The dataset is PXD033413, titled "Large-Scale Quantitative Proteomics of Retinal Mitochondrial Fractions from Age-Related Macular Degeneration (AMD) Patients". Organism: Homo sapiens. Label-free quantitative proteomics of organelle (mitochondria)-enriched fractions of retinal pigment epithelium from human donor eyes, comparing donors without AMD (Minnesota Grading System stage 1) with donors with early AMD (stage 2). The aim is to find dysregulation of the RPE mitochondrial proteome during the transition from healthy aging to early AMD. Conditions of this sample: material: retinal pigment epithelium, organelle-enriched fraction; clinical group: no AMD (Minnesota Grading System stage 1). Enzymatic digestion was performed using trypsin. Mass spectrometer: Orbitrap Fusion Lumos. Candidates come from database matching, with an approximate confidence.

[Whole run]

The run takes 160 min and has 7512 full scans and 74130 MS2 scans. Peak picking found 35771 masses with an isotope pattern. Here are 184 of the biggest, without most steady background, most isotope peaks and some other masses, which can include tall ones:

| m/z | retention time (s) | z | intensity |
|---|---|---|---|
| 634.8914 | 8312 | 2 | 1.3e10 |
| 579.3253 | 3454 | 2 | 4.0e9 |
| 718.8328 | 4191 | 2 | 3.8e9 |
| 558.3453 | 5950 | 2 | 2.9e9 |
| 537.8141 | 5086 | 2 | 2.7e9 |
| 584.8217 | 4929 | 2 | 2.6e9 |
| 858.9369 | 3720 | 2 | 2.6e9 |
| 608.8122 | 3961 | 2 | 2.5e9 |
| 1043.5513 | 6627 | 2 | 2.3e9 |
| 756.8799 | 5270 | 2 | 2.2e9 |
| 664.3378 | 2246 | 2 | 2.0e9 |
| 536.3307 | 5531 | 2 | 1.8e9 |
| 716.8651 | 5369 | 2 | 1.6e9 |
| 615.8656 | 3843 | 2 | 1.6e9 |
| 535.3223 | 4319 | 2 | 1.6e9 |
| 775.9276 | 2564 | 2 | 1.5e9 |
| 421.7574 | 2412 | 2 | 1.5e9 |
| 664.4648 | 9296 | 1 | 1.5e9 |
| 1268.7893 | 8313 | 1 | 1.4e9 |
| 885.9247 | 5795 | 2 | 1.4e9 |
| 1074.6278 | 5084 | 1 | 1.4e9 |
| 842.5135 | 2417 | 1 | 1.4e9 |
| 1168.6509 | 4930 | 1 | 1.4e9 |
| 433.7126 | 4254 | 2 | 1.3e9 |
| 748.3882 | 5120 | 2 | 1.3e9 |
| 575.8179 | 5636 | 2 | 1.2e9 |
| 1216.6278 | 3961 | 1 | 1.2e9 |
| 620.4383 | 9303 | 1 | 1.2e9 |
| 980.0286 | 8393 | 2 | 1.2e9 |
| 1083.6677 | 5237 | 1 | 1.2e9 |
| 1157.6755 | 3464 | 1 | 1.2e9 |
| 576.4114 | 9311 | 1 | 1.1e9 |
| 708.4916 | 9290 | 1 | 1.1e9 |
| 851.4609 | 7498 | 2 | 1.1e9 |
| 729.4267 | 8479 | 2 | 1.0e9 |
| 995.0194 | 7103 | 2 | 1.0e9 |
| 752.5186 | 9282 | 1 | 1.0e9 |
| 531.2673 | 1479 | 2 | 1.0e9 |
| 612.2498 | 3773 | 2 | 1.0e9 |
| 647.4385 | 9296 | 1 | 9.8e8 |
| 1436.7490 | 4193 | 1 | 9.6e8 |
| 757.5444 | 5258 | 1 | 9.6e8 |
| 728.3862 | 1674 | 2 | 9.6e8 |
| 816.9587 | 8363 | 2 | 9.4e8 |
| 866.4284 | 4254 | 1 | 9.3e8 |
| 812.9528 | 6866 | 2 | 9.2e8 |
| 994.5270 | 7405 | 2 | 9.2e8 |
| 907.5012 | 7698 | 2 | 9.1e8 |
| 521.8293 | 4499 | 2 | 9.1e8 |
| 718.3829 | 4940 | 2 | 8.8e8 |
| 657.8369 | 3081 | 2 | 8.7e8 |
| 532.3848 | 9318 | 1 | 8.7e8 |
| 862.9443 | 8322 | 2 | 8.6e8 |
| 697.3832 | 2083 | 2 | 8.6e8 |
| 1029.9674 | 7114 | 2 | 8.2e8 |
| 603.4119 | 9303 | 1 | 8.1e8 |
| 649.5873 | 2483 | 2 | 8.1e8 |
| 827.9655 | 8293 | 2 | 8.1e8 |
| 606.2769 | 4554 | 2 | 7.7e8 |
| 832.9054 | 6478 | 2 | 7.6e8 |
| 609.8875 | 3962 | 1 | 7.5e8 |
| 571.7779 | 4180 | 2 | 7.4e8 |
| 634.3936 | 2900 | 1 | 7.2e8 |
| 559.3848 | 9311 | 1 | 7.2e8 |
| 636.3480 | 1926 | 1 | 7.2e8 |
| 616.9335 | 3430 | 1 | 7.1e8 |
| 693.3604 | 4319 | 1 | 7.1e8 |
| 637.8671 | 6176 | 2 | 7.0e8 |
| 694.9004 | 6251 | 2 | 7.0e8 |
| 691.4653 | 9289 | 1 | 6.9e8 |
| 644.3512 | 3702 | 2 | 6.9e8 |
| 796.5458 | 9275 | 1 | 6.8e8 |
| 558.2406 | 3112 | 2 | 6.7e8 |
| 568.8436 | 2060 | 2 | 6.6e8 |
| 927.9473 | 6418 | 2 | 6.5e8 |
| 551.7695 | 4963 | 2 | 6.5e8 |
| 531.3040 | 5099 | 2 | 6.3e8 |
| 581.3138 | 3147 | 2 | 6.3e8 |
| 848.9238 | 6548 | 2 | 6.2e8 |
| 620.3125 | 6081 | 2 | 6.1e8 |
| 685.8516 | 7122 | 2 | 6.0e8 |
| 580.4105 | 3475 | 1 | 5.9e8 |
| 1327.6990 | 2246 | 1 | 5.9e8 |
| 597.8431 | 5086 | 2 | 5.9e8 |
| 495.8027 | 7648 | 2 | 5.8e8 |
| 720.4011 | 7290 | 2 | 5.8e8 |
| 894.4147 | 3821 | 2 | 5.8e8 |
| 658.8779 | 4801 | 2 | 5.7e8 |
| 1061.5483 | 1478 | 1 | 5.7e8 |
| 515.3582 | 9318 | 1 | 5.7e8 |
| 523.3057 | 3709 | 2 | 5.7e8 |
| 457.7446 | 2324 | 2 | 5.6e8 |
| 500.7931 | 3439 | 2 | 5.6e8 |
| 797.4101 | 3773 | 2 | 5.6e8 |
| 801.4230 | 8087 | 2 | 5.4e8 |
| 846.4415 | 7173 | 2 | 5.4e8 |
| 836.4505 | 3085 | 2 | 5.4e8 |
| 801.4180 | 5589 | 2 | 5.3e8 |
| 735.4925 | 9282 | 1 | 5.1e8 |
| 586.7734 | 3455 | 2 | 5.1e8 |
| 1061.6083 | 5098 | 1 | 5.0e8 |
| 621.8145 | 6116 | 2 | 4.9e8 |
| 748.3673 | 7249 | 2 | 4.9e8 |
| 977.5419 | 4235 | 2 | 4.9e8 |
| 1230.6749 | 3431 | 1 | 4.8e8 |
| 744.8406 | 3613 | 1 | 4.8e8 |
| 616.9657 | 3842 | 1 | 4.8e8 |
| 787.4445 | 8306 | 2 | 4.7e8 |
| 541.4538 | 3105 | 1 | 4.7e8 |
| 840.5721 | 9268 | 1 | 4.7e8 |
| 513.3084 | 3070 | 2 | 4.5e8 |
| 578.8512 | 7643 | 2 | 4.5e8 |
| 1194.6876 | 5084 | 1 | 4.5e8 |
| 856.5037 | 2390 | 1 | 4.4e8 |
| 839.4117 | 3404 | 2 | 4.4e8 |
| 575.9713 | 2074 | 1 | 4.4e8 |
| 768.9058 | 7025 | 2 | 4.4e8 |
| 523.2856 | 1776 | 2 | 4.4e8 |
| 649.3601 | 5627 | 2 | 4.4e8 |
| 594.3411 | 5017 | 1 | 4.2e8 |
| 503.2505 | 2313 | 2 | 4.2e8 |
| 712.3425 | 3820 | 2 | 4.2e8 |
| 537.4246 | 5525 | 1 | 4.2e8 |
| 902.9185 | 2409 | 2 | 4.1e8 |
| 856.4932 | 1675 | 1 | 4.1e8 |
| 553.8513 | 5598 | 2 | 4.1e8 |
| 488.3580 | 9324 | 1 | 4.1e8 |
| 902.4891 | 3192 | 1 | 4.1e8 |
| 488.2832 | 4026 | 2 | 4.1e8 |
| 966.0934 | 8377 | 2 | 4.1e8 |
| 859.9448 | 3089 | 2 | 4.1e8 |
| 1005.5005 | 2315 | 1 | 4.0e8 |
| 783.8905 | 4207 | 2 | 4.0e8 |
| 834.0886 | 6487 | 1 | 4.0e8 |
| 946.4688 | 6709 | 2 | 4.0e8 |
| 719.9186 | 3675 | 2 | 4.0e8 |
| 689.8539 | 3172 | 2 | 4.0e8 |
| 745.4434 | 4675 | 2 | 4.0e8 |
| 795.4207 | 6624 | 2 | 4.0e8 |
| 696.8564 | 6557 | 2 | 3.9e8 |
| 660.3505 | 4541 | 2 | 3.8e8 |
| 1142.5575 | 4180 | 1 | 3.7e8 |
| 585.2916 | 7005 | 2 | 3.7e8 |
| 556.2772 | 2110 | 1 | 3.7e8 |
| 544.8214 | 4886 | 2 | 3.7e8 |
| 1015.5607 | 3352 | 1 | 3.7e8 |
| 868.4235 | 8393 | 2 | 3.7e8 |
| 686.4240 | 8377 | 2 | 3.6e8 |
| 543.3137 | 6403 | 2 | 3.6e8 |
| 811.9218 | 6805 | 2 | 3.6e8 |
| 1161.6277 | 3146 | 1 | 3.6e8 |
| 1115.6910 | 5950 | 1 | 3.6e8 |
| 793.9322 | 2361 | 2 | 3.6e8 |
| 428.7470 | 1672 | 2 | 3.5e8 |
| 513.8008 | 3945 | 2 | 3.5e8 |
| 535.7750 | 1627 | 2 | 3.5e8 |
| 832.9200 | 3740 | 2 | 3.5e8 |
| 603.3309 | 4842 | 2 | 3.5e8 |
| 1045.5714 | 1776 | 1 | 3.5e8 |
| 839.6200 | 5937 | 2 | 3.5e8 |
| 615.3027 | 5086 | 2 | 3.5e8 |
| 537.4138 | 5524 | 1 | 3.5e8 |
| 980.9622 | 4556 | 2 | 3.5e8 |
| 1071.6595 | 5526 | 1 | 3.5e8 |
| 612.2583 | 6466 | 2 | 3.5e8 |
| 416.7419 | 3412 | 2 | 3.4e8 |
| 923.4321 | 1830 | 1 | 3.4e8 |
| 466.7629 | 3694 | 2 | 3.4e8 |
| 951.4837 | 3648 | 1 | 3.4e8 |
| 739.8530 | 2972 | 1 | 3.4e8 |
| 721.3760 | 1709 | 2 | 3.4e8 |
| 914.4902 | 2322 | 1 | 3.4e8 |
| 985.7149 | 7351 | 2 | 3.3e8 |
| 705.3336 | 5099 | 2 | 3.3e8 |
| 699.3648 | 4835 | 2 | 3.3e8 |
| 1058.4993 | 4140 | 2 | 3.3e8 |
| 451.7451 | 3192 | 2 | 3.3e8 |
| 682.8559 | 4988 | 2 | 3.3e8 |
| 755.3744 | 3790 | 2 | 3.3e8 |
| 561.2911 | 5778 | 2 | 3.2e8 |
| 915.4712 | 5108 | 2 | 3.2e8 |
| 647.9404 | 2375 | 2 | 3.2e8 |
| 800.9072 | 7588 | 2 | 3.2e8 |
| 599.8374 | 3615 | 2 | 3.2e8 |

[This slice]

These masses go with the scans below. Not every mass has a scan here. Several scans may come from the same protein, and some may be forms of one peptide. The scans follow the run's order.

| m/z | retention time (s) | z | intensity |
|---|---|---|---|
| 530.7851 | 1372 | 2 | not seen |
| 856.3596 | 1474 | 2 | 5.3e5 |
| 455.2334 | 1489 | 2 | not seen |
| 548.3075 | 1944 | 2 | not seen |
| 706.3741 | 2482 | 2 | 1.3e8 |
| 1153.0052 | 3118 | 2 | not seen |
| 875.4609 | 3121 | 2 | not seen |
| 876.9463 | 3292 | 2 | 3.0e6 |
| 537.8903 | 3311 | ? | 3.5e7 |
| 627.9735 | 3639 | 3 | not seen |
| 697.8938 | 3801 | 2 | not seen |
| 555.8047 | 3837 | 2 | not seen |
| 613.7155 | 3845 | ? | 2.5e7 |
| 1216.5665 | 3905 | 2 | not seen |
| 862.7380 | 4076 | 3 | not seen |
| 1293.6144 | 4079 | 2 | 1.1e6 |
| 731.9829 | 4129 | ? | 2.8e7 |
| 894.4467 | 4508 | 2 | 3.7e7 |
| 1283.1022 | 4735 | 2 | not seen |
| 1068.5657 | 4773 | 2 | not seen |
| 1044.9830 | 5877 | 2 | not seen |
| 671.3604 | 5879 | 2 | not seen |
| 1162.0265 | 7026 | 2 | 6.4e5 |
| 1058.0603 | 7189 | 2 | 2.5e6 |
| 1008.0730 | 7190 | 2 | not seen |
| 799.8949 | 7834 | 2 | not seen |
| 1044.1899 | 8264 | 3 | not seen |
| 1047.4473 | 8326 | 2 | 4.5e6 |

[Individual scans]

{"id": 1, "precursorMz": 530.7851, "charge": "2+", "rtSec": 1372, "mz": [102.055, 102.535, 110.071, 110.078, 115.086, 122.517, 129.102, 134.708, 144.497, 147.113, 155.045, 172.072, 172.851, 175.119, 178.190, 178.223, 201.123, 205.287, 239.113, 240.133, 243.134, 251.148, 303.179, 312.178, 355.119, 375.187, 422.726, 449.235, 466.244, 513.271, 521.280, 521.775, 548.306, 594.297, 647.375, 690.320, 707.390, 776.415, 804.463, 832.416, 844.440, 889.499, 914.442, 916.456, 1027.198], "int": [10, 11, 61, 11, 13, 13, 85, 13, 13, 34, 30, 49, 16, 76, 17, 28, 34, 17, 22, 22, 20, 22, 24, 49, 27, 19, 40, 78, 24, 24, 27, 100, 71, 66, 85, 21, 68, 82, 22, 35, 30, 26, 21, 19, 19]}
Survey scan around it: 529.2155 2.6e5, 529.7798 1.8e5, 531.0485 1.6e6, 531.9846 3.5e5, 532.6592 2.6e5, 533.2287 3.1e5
Marked peaks:
precursor-H2O++: 521.775
y5: 647.375
y6: 776.415
y3: 449.235
y1: 175.119
y4: 548.306
immonium H: 110.071
b2: 172.072
y2: 312.178
b2-NH3: 155.045
y7: 889.499
b5: 513.271
int LE: 243.134
immonium E: 102.055
Match: GNLEVVHHR
Estimated confidence: confident, 99%
Protein: Elongator complex protein 1 (ELP1, O95163)

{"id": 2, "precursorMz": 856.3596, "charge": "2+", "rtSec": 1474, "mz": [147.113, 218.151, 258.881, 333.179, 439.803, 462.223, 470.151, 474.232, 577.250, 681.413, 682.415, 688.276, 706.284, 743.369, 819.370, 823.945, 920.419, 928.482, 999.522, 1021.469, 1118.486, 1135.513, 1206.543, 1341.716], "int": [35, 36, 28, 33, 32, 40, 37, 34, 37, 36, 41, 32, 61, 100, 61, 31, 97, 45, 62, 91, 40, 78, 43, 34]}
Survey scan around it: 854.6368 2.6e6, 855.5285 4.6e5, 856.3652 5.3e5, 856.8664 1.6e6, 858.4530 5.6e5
Marked peaks:
y8: 920.419
y9: 1021.469
y10: 1135.513
y7: 819.370
y6: 706.284
y11: 1206.543
y4: 462.223
y10-NH3: 1118.486
y5: 577.250
y2: 218.151
y1: 147.113
y3: 333.179
y6-H2O: 688.276
Match: ESSDSANTTIEDEDAK
Estimated confidence: confident, 99%
Protein: Calcium/calmodulin-dependent protein kinase type II subunit beta (CAMK2B, Q13554)

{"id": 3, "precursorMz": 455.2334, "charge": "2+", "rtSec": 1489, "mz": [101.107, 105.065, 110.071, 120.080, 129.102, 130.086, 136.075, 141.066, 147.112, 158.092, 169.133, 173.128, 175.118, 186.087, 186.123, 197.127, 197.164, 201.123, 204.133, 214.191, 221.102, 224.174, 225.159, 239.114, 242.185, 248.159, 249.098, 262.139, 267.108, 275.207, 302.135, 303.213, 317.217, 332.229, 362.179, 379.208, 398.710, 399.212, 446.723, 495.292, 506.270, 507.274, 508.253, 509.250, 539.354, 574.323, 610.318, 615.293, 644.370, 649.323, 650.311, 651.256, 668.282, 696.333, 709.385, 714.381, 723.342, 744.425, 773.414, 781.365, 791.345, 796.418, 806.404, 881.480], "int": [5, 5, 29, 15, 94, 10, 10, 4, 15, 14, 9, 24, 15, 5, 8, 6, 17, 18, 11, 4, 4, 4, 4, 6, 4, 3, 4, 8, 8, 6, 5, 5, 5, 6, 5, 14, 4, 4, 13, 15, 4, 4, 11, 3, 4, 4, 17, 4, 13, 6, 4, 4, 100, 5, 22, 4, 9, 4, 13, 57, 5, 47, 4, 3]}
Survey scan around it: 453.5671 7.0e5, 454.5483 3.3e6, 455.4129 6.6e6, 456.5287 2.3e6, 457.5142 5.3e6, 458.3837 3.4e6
Marked peaks:
y5: 668.282
y6: 781.365
y1: 175.118
immonium F: 120.080
y3: 379.208
y1-NH3: 158.092
precursor-NH3++: 446.723
y4: 508.253
a1: 101.107
y3-NH3: 362.179
b2-H2O: 224.174
a2: 214.191
b2: 242.185
y5-NH3: 651.256
b2-NH3: 225.159
Match: KIC[Carbamidomethyl]EGFR
Estimated confidence: confident, 99%
Protein: V-type proton ATPase 116 kDa subunit a 1 (ATP6V0A1, Q93050)
Likely co-fragmented peptide: LSVDYGKK, 2+, precursor 455.25. Ions: y1 147.112, b2 201.123, y2 275.207, y3 332.229, y4 495.292, y5 610.318, y6 709.385, y7 796.418

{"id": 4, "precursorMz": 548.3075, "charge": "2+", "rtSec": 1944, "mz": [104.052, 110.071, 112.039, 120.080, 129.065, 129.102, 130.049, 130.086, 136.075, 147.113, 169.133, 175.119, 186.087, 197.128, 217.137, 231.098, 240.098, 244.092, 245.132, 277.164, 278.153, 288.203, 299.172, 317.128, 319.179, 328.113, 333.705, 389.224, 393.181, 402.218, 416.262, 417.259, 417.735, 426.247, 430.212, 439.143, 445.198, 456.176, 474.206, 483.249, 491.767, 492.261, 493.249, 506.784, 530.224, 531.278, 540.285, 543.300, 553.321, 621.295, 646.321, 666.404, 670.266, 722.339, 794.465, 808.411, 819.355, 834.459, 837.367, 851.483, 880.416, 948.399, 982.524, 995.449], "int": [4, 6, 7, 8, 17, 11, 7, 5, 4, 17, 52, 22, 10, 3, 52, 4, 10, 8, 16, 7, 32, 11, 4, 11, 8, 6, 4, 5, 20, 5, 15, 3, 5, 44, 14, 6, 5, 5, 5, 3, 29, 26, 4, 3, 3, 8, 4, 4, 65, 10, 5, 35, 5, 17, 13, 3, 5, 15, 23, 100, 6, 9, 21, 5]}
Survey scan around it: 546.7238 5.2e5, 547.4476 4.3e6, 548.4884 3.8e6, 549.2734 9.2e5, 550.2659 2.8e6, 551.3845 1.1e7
Marked peaks:
y7: 851.483
y4: 553.321
a2: 217.137
y7++: 426.247
y5: 666.404
y8++: 491.767
y1: 175.119
y8: 982.524
b2: 245.132
y3: 416.262
y7-NH3: 834.459
b4: 430.212
y6: 794.465
y2: 288.203
int MGQ: 317.128
int GQ: 186.087
y4++: 277.164
immonium H: 110.071
y7-NH3++: 417.735
y6-NH3++: 389.224
a4: 402.218
b5: 543.300
int GQI: 299.172
immonium M: 104.052
y5++: 333.705
b7: 808.411
y8-NH3++: 483.249
Match: LMGQIHQLR
Estimated confidence: confident, 99%
Protein: Golgin subfamily A member 5 (GOLGA5, Q8TBA6)

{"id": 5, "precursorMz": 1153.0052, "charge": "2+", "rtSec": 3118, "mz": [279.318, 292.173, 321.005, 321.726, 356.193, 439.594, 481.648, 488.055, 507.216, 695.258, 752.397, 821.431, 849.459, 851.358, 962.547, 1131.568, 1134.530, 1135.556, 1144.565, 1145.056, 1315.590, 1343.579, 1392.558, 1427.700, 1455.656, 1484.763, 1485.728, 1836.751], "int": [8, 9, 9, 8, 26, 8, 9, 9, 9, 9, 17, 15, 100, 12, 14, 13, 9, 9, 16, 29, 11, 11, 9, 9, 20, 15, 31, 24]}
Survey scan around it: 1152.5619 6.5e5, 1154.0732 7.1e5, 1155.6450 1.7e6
Marked peaks:
b3: 356.193
y17: 1836.751
y8: 851.358
y13: 1392.558
y6: 695.258
Match: INQISLDESGEHMGVC[Carbamidomethyl]SEDGK
Estimated confidence: fairly confident, 90%
Protein: Vacuolar protein sorting-associated protein 41 homolog (VPS41, P49754)

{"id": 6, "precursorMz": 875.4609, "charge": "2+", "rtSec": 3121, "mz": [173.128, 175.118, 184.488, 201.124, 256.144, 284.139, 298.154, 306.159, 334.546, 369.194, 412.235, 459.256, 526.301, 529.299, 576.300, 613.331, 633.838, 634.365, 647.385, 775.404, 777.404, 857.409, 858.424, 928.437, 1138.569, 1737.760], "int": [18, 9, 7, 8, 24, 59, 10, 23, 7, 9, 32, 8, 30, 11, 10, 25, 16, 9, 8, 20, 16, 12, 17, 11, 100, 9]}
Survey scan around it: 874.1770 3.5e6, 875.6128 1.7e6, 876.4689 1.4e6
Marked peaks:
y11: 1138.569
int PW: 284.139
int PWK: 412.235
y5: 526.301
y6: 613.331
int PW-CO: 256.144
y14++: 775.404
a2: 173.128
y12++: 633.838
y9: 928.437
b2: 201.124
Match: TVPWKPLAEDSPPGQK
Estimated confidence: fairly confident, 90%
Protein: GPI alpha-1,6-mannosyltransferase 2 (PIGV, Q9NUD9)

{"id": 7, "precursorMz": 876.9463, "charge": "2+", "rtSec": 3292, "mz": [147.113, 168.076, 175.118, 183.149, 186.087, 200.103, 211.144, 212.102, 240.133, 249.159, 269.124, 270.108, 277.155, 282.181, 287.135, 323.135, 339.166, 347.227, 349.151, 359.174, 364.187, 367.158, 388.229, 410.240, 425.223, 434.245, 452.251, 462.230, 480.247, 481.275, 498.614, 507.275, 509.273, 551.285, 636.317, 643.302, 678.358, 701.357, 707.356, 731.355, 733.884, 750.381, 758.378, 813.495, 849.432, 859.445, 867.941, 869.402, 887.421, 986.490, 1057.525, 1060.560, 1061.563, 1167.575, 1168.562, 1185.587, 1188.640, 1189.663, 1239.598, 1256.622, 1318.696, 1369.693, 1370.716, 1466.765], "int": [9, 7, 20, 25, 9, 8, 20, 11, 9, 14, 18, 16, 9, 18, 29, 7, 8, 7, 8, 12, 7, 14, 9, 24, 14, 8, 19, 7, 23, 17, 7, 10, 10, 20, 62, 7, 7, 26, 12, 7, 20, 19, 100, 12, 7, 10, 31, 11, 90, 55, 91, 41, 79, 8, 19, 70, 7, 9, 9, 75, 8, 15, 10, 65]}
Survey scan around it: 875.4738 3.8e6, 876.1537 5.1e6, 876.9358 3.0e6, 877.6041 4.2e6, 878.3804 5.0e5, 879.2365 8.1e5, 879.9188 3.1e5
Marked peaks:
y7: 758.378
y10: 1057.525
y8: 887.421
y12: 1256.622
y11: 1185.587
y14: 1466.765
y9: 986.490
precursor-H2O++: 867.941
b3: 287.135
y6: 701.357
int PL-CO: 183.149
int PLAQ: 410.240
b5-NH3: 480.247
y14++: 733.884
b6-NH3: 551.285
y1: 175.118
int PL: 211.144
y11-NH3: 1168.562
b8-NH3: 750.381
b3-H2O: 269.124
int PLA: 282.181
int PLAQA: 481.275
b3-NH3: 270.108
b4-NH3: 367.158
y8-H2O: 869.402
y3: 388.229
b2: 186.087
y12-NH3: 1239.598
y11-H2O: 1167.575
int AQ: 200.103
b7-H2O: 678.358
b2-H2O: 168.076
Match: QGTPLAQAVEGPSENVR
Estimated confidence: confident, 99%
Protein: Cytochrome b-c1 complex subunit 1, mitochondrial (UQCRC1, P31930)

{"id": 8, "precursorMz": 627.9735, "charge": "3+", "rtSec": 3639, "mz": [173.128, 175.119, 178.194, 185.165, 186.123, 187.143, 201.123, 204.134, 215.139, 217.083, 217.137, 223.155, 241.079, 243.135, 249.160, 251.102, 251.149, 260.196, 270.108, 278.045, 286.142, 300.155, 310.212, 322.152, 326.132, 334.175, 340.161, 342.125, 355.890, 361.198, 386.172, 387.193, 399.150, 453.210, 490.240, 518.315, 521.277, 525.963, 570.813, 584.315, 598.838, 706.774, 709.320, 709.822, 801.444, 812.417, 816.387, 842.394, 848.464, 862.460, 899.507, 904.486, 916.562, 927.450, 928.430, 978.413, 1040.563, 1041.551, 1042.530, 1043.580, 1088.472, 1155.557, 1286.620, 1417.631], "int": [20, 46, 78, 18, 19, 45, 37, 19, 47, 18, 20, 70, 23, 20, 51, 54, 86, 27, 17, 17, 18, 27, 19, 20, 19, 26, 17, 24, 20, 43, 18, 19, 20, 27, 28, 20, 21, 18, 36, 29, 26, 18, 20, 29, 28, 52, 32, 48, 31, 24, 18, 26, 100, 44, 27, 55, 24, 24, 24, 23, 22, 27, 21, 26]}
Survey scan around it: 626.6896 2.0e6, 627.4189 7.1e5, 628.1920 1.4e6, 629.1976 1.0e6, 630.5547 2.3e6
Marked peaks:
b2: 251.149
a2: 223.155
y6: 812.417
b7: 842.394
y1: 175.119
y7: 927.450
y2: 361.198
y13++: 816.387
y11++ 13C: 709.822
y3: 490.240
y9: 1155.557
y11: 1417.631
y11++: 709.320
int IDG: 286.142
Match: HLTIMMDIDGKHEWR
Estimated confidence: confident, 99%
Protein: VIP36-like protein (LMAN2L, Q9H0V9)

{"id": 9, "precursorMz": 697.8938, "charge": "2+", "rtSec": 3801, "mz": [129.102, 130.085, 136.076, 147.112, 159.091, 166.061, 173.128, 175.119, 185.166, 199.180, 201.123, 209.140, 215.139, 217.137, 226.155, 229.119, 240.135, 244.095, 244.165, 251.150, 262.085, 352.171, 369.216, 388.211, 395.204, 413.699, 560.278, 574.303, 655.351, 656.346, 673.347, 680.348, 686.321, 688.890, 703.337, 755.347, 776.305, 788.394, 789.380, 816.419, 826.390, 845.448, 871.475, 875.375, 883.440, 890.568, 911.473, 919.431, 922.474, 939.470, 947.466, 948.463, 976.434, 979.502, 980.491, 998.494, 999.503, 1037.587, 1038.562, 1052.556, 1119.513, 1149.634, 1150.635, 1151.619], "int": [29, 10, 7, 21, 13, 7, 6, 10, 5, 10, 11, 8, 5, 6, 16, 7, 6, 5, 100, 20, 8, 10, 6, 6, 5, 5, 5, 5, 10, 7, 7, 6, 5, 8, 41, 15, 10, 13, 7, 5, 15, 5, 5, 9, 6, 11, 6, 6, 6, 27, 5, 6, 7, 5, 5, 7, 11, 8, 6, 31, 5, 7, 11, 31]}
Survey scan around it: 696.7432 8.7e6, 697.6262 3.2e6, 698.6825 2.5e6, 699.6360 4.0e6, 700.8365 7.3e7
Marked peaks:
y2: 244.165
b11: 1151.619
b10: 1052.556
y1-H2O: 129.102
b9: 939.470
y1: 147.112
y2-H2O: 226.155
b7: 755.347
b8: 826.390
y8: 890.568
y1-NH3: 130.085
precursor-H2O++: 688.890
b2: 262.085
a9: 911.473
b8++: 413.699
Match: C[Carbamidomethyl]TTAAHLALLVPK
Estimated confidence: confident, 99%
Protein: Solute carrier family 12 member 4 (SLC12A4, Q9UP95)

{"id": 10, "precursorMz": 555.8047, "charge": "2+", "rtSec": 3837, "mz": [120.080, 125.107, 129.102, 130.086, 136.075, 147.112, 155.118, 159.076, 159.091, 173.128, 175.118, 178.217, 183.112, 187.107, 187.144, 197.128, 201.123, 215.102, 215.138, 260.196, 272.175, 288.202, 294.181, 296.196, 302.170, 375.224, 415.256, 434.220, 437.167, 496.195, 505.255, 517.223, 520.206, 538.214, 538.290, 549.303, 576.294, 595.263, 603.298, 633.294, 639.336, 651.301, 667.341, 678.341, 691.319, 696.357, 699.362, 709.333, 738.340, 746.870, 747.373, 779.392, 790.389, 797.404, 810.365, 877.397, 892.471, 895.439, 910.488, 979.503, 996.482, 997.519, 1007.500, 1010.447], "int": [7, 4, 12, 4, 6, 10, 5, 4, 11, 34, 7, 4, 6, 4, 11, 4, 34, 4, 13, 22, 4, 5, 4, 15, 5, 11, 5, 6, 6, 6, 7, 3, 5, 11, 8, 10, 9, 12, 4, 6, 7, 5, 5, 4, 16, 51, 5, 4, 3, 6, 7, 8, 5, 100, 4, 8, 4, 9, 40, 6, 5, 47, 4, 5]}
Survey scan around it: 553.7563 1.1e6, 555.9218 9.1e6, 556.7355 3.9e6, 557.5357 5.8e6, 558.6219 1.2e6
Marked peaks:
y7: 797.404
y6: 696.357
y9: 997.519
y8: 910.488
b2: 201.123
a2: 173.128
y2: 260.196
b3-H2O: 296.196
int IT: 215.138
y1-H2O: 129.102
int IT-CO: 187.144
y3: 375.224
y1: 147.112
y7-H2O: 779.392
y4: 538.290
y5: 639.336
b2-H2O: 183.112
immonium Y: 136.075
int GTYD: 437.167
y9-H2O: 979.503
int SIT: 302.170
b4: 415.256
y6-H2O: 678.341
y8-H2O: 892.471
int TG: 159.076
y1-NH3: 130.086
int IT-H2O: 197.128
Match: LSITGTYDLK
Estimated confidence: confident, 99%
Protein: Alpha-1-antitrypsin (SERPINA1, P01009)

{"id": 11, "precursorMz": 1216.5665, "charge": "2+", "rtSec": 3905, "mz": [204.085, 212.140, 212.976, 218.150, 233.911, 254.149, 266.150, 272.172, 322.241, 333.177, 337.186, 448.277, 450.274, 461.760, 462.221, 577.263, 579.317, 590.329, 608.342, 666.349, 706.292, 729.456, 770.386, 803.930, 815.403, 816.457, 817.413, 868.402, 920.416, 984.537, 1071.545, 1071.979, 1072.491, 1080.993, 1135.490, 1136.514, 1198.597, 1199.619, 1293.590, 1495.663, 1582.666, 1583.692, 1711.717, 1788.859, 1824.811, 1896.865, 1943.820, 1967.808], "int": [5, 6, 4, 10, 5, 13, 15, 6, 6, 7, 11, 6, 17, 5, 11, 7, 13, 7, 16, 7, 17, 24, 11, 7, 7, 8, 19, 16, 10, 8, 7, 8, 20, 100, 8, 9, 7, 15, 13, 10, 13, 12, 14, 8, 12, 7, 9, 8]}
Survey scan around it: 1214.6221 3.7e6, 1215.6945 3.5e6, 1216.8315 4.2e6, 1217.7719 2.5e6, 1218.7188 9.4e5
Against scan 2, this peptide measures about 720.41 Da heavier. Shared peaks include scan 2's y2, y3, y4, y6 and y8.
Marked peaks:
y21++: 1080.993
y21-NH3++: 1072.491
y6: 706.292
int PPAAL: 450.274
b7: 608.342
int PPA: 266.150
y16: 1711.717
b3-H2O: 254.149
int PPAALE: 579.317
y12: 1293.590
y15: 1582.666
y17: 1824.811
y4: 462.221
int PPAA: 337.186
y2: 218.150
y14: 1495.663
y8: 920.416
y21-H2O++: 1071.979
b7-H2O: 590.329
y3: 333.177
Match: GTLPPAALESSDSANTTIEDEDAK
Estimated confidence: confident, 99%
Protein: a variant or close relative of Calcium/calmodulin-dependent protein kinase type II subunit beta (CAMK2B, Q13554)

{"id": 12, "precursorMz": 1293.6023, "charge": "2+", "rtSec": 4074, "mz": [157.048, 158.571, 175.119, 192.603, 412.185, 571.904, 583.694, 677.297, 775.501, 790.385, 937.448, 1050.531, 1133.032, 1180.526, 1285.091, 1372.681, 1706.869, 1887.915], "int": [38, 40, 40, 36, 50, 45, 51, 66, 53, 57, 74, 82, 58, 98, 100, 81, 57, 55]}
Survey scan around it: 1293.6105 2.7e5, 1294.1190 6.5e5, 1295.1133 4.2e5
Marked peaks:
precursor-NH3++: 1285.091
y19++: 1180.526
y8: 1050.531
y11: 1372.681
y7: 937.448
y5: 677.297
b19-H2O++: 1133.032
y6: 790.385
y1: 175.119
Match: LLQQC[Carbamidomethyl]GPQC[Carbamidomethyl]EGHQLFLC[Carbamidomethyl]NVER
Estimated confidence: fairly confident, 90%
Protein: GPI-N-acetylgalactosamine transferase PGAP4 (PGAP4, Q9BRR3)

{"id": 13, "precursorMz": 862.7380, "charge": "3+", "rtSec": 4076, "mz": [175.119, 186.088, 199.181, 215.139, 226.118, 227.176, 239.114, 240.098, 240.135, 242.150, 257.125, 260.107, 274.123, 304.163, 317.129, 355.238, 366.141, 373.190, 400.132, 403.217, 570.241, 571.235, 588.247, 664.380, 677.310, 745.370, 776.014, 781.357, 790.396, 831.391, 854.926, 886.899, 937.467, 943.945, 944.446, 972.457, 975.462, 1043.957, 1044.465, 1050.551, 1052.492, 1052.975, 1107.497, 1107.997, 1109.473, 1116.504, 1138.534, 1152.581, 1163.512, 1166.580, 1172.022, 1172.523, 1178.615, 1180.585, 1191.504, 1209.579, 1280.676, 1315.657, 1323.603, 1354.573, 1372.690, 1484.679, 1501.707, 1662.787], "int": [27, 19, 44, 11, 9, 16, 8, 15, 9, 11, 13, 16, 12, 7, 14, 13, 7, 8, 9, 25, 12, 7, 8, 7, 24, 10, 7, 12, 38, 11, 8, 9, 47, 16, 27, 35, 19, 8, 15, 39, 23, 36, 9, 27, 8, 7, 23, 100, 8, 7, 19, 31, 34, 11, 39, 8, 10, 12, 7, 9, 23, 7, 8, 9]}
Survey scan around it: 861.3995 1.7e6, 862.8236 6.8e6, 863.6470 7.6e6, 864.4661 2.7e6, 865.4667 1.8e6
The same neutral mass as scan 12, in a different charge state and at about the same time. Recurring here: that scan's y1, y5, y6, y7, y8 and y11.
Marked peaks:
y7: 937.467
a2: 199.181
y8: 1050.551
y6: 790.396
y16++: 972.457
y9: 1178.615
y19-NH3++ 13C: 1172.523
y15++ 13C: 944.446
y18-NH3++: 1107.997
y1: 175.119
y5: 677.310
y11: 1372.690
y19-NH3++: 1172.022
y15++: 943.945
b2: 227.176
y17-NH3++ 13C: 1044.465
b3: 355.238
int QQ: 257.125
y10: 1315.657
int LC[Carbamidomethyl]: 274.123
int LQ: 242.150
y13++: 831.391
y14-NH3++: 886.899
y18-H2O++: 1107.497
y17-NH3++: 1043.957
y18++: 1116.504
y2: 304.163
Match: LLQQC[Carbamidomethyl]GPQC[Carbamidomethyl]EGHQLFLC[Carbamidomethyl]NVER
Estimated confidence: confident, 99%
Protein: GPI-N-acetylgalactosamine transferase PGAP4 (PGAP4, Q9BRR3)

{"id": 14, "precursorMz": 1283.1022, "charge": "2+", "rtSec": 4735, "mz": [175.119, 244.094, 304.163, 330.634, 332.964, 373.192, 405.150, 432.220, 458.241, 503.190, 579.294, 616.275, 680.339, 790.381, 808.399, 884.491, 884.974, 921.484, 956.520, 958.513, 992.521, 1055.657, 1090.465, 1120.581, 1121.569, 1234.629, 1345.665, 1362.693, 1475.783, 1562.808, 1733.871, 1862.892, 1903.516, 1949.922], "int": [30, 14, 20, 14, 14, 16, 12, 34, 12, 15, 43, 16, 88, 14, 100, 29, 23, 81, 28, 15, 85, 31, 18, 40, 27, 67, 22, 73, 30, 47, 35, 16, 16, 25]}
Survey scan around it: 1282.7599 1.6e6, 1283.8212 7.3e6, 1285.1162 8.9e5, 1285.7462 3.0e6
Marked peaks:
y6: 808.399
y5: 680.339
y8: 992.521
y7: 921.484
y11: 1362.693
y10: 1234.629
y13: 1562.808
y4: 579.294
y9: 1120.581
y15: 1733.871
y3: 432.220
y12: 1475.783
y1: 175.119
y17: 1949.922
y11-NH3: 1345.665
y2: 304.163
b10: 1090.465
y16: 1862.892
b3: 373.192
b5: 616.275
y6-H2O: 790.381
int QD: 244.094
Match: IMQDQSEGNSLQNQALQTFQER
Estimated confidence: confident, 99%
Protein: Golgin subfamily A member 5 (GOLGA5, Q8TBA6)

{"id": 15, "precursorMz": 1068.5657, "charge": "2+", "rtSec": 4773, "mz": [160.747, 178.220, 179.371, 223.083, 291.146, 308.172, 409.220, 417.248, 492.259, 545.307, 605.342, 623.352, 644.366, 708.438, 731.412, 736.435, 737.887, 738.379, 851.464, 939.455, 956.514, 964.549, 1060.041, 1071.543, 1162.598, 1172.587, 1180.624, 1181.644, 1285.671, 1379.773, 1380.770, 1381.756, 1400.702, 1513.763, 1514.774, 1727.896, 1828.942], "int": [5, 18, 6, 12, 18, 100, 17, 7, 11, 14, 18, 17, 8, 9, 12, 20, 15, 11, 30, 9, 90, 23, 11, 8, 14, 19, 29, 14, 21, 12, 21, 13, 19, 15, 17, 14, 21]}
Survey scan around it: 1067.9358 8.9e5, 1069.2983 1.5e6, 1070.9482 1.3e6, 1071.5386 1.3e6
Marked peaks: no ion series assigned
Match: no reliable match

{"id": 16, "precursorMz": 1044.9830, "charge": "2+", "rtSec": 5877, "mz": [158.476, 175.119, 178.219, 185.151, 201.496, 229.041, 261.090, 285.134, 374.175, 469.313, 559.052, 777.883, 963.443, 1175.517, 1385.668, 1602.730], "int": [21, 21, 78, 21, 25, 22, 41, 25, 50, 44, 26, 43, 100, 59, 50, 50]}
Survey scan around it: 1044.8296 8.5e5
Marked peaks:
y7: 963.443
y9: 1175.517
y13: 1602.730
y11: 1385.668
b3: 374.175
b2: 261.090
y1: 175.119
Match: MEILGC[Carbamidomethyl]PLPDPNNYYHR
Estimated confidence: fairly confident, 90%
Protein: Inactive carboxypeptidase-like protein X2 (CPXM2, Q8N436)

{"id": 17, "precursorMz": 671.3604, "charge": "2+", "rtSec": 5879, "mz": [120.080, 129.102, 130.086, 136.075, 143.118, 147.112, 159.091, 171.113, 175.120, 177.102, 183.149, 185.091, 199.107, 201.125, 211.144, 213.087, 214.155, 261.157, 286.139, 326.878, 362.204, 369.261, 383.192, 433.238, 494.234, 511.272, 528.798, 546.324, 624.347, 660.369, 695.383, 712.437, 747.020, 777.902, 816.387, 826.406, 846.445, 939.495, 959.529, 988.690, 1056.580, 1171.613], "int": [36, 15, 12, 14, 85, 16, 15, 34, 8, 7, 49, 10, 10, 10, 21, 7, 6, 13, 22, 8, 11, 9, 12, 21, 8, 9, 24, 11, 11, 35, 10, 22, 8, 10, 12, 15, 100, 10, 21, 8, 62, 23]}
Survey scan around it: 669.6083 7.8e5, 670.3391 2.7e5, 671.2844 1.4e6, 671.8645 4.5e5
Marked peaks:
y7: 846.445
a2: 143.118
y9: 1056.580
int PI-CO: 183.149
y6: 660.369
b2: 171.113
y9++: 528.798
y10: 1171.613
b3: 286.139
int PI: 211.144
y4: 433.238
y8: 959.529
y1: 147.112
immonium W: 159.091
y1-H2O: 129.102
y2: 261.157
b4: 383.192
y1-NH3: 130.086
int PIWNI: 624.347
y5: 546.324
y3: 362.204
int DP-CO: 185.091
int PIWNIA: 695.383
int DP: 213.087
Match: GIDPIWNIATNK
Estimated confidence: confident, 99%
Protein: V-type proton ATPase 116 kDa subunit a 1 (ATP6V0A1, Q93050)

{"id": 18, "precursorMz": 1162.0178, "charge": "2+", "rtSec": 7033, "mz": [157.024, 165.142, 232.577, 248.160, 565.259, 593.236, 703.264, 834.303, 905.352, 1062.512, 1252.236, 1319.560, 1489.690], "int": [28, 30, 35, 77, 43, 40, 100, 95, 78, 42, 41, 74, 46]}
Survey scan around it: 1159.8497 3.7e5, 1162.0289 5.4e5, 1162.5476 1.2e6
Marked peaks:
b5: 703.264
b6: 834.303
b7: 905.352
y2: 248.160
y5: 565.259
y11: 1062.512
Match: C[Carbamidomethyl]FFHQ[Ammonia-loss]MAVEQGQAGLAAMDTK
Estimated confidence: doubtful, 35%
Alternatives: another sequence or form, leaning, 65%
Protein: Proline dehydrogenase 1, mitochondrial (PRODH, O43272), if the peptide is right

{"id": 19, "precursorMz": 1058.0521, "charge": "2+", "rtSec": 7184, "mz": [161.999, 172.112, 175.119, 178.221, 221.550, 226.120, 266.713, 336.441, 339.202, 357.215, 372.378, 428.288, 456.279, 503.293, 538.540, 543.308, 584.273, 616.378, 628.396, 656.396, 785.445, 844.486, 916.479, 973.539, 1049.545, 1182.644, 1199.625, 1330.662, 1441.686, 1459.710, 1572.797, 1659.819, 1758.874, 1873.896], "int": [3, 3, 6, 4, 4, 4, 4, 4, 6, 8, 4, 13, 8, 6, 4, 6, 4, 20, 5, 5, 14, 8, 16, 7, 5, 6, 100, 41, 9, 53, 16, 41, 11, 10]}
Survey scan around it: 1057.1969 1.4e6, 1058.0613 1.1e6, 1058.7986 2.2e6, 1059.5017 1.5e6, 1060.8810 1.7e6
Marked peaks:
y10: 1199.625
y12: 1459.710
y11: 1330.662
y14: 1659.819
y5: 616.378
b8: 916.479
y13: 1572.797
b7: 785.445
a4: 428.288
y15: 1758.874
y16: 1873.896
y12-H2O: 1441.686
b4: 456.279
y7: 844.486
b3: 357.215
y8: 973.539
b3-H2O: 339.202
b5: 543.308
y4: 503.293
y1: 175.119
b6: 656.396
precursor-NH3++: 1049.545
Match: KLDVSIEMPEELDISQLR
Estimated confidence: confident, 99%
Protein: Ubiquitin carboxyl-terminal hydrolase 5 (USP5, P45974)

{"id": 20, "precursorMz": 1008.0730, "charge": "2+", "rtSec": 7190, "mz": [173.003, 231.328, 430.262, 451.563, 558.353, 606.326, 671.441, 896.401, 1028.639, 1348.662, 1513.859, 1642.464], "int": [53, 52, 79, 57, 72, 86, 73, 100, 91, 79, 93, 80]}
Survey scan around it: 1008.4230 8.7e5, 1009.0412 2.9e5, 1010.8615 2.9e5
Marked peaks:
y13: 1513.859
y9: 1028.639
y4: 430.262
y6: 671.441
y5: 558.353
Match: TISSIQEDLPFLLKPSVK
Estimated confidence: fairly confident, 90%
Protein: Protocadherin beta-16 (PCDHB16, Q9NRJ7)

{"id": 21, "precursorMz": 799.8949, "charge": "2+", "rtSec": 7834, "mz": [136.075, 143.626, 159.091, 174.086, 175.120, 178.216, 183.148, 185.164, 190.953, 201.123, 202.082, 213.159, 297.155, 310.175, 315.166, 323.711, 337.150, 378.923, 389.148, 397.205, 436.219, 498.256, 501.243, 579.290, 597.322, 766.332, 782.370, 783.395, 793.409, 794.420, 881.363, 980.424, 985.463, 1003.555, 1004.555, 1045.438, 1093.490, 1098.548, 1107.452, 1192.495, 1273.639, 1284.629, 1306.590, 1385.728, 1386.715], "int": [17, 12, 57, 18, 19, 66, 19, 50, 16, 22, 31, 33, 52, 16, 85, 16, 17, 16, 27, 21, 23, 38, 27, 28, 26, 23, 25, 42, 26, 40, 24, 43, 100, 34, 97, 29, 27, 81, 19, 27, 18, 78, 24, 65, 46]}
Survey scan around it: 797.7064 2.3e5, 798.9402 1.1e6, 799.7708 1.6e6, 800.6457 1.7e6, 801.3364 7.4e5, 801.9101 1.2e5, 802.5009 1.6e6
Marked peaks:
y8: 985.463
b3: 315.166
y9: 1098.548
y10: 1284.629
immonium W: 159.091
b3-H2O: 297.155
y6: 783.395
y4: 498.256
b2: 202.082
int SDW: 389.148
b4: 501.243
y5: 597.322
int SL: 201.123
y3: 397.205
a2: 174.086
immonium Y: 136.075
y2: 310.175
Match: NSLWLSDWVTSYK
Estimated confidence: confident, 99%
Protein: Inactive carboxypeptidase-like protein X2 (CPXM2, Q8N436)

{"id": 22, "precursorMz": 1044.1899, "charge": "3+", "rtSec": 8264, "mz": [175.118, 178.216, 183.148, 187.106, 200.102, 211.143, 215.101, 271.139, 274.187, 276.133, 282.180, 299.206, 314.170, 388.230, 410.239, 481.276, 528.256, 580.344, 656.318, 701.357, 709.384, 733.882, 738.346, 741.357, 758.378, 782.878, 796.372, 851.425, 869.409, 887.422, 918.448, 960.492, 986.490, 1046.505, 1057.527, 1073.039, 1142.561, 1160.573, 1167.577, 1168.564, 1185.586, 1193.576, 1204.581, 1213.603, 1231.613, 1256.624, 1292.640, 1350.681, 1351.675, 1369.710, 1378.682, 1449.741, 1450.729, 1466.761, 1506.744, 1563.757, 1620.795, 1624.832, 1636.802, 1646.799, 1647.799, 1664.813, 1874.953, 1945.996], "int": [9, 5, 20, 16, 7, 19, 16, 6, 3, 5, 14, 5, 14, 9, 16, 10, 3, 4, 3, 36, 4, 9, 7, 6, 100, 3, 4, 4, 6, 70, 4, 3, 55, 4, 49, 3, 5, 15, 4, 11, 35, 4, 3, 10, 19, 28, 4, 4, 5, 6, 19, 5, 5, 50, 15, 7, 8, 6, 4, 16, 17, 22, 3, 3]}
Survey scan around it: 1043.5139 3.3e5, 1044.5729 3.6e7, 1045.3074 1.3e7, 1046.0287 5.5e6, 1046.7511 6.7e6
Compared with scan 7, this peptide measures about 1377.67 Da heavier. Recurring here: that scan's y7, y8, y9, y10, y11, y12, y14 and y14++. Shifted by that mass: scan 7's b2 to 1563.757 (b14 here), b3 to 1664.813 (b15 here).
Marked peaks:
y7: 758.378
y8: 887.422
y9: 986.490
y14: 1466.761
y10: 1057.527
y6: 701.357
y11: 1185.586
y12: 1256.624
b15: 1664.813
int PL-CO: 183.148
b11: 1231.613
b12: 1378.682
int PL: 211.143
b15-H2O 13C: 1647.799
a2: 187.106
b2: 215.101
int PLAQ: 410.239
b15-H2O: 1646.799
b10: 1160.573
b13: 1506.744
int PLA: 282.180
b3: 314.170
y11-NH3: 1168.564
b11-H2O: 1213.603
int PLAQA: 481.276
y3: 388.230
y14++: 733.882
y1: 175.118
b6: 738.346
b14: 1563.757
int AQ: 200.102
y8-H2O: 869.409
int AQA: 271.139
y16: 1624.832
y13: 1369.710
y7-NH3: 741.357
b10-H2O: 1142.561
a12 13C: 1351.675
int FQ: 276.133
y14-NH3: 1449.741
int PLAQAV: 580.344
y11-H2O: 1167.577
b7: 851.425
a12: 1350.681
a15: 1636.802
b20++: 1073.039
int NYLH: 528.256
b18: 1945.996
y2: 274.187
b17: 1874.953
Match: DVVFNYLHATAFQGTPLAQAVEGPSENVR
Estimated confidence: confident, 99%
Protein: Cytochrome b-c1 complex subunit 1, mitochondrial (UQCRC1, P31930)

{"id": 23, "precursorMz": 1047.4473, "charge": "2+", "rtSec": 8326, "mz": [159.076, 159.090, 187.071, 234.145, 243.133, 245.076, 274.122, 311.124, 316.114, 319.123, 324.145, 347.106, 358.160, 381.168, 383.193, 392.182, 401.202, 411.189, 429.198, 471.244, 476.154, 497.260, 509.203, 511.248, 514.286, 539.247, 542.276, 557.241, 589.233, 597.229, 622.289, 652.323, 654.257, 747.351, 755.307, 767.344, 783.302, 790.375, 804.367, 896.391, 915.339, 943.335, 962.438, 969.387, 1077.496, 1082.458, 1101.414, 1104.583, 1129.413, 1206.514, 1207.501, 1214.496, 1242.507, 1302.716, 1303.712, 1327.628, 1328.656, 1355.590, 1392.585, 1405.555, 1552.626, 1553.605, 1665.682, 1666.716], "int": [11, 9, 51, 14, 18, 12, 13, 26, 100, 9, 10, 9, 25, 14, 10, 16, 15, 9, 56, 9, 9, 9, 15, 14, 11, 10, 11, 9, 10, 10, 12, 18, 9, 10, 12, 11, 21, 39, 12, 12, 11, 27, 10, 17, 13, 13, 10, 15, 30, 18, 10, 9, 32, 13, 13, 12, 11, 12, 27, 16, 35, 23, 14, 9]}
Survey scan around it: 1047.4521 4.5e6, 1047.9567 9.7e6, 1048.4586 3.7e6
Marked peaks:
b3: 316.114
b4: 429.198
b2: 187.071
y12: 1552.626
y11: 1392.585
y2: 311.124
int DEL: 358.160
y10: 1206.514
a4: 401.202
int GHW: 381.168
y13: 1665.682
y6: 804.367
a5: 514.286
a2: 159.076
b5: 542.276
y8: 962.438
y5: 747.351
int DELL: 471.244
b4-H2O: 411.189
immonium W: 159.090
Match: ADELLC[Carbamidomethyl]WEDSAGHWLYE
Estimated confidence: confident, 99%
Protein: Nucleoside diphosphate kinase 3 (NME3, Q13232)

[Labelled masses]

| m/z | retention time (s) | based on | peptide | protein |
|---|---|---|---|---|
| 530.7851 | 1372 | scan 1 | GNLEVVHHR | ELP1 |
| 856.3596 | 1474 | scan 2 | ESSDSANTTIEDEDAK | CAMK2B |
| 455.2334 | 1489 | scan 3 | KIC[Carbamidomethyl]EGFR | ATP6V0A1 |
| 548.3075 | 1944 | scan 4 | LMGQIHQLR | GOLGA5 |
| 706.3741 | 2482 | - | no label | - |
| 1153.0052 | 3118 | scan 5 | INQISLDESGEHMGVC[Carbamidomethyl]SEDGK | VPS41 |
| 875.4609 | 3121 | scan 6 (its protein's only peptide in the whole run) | TVPWKPLAEDSPPGQK | PIGV (rests on one peptide) |
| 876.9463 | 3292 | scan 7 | QGTPLAQAVEGPSENVR | UQCRC1 |
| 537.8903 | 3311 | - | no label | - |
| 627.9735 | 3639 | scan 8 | HLTIMMDIDGKHEWR | LMAN2L |
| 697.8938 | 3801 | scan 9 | C[Carbamidomethyl]TTAAHLALLVPK | SLC12A4 |
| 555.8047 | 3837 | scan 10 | LSITGTYDLK | SERPINA1 |
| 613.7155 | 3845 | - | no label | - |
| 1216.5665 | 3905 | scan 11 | GTLPPAALESSDSANTTIEDEDAK | a variant or close relative of CAMK2B |
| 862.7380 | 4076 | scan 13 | LLQQC[Carbamidomethyl]GPQC[Carbamidomethyl]EGHQLFLC[Carbamidomethyl]NVER | PGAP4 |
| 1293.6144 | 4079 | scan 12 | LLQQC[Carbamidomethyl]GPQC[Carbamidomethyl]EGHQLFLC[Carbamidomethyl]NVER | PGAP4 |
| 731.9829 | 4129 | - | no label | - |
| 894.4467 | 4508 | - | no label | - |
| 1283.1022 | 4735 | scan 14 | IMQDQSEGNSLQNQALQTFQER | GOLGA5 |
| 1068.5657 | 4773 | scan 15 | no label | - |
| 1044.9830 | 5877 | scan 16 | MEILGC[Carbamidomethyl]PLPDPNNYYHR | CPXM2 |
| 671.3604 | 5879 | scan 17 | GIDPIWNIATNK | ATP6V0A1 |
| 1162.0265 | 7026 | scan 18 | C[Carbamidomethyl]FFHQ[Ammonia-loss]MAVEQGQAGLAAMDTK (only a guess) | PRODH, if the peptide is right |
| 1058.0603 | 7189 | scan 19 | KLDVSIEMPEELDISQLR | USP5 |
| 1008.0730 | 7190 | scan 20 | TISSIQEDLPFLLKPSVK | PCDHB16 |
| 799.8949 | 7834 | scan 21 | NSLWLSDWVTSYK | CPXM2 |
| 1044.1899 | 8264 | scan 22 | DVVFNYLHATAFQGTPLAQAVEGPSENVR | UQCRC1 |
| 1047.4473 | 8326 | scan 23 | ADELLC[Carbamidomethyl]WEDSAGHWLYE | NME3 |

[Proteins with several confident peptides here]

- Scans 2 and 11: 2 peptides of Calcium/calmodulin-dependent protein kinase type II subunit beta (CAMK2B, Q13554) or of its close relatives.
- Scans 3 and 17: 2 peptides of V-type proton ATPase 116 kDa subunit a 1 (ATP6V0A1, Q93050). These scans cover residues 235-241 and 517-528 of its 837 residues.
- Scans 4 and 14: 2 peptides of Golgin subfamily A member 5 (GOLGA5, Q8TBA6). These scans cover residues 332-353 and 485-493 of its 731 residues.
- Scans 7 and 22: 2 peptides of Cytochrome b-c1 complex subunit 1, mitochondrial (UQCRC1, P31930). These scans cover residues 181-209 of its 480 residues.
- Scans 16 and 21: 2 peptides of Inactive carboxypeptidase-like protein X2 (CPXM2, Q8N436). These scans cover residues 214-226 and 288-304 of its 756 residues.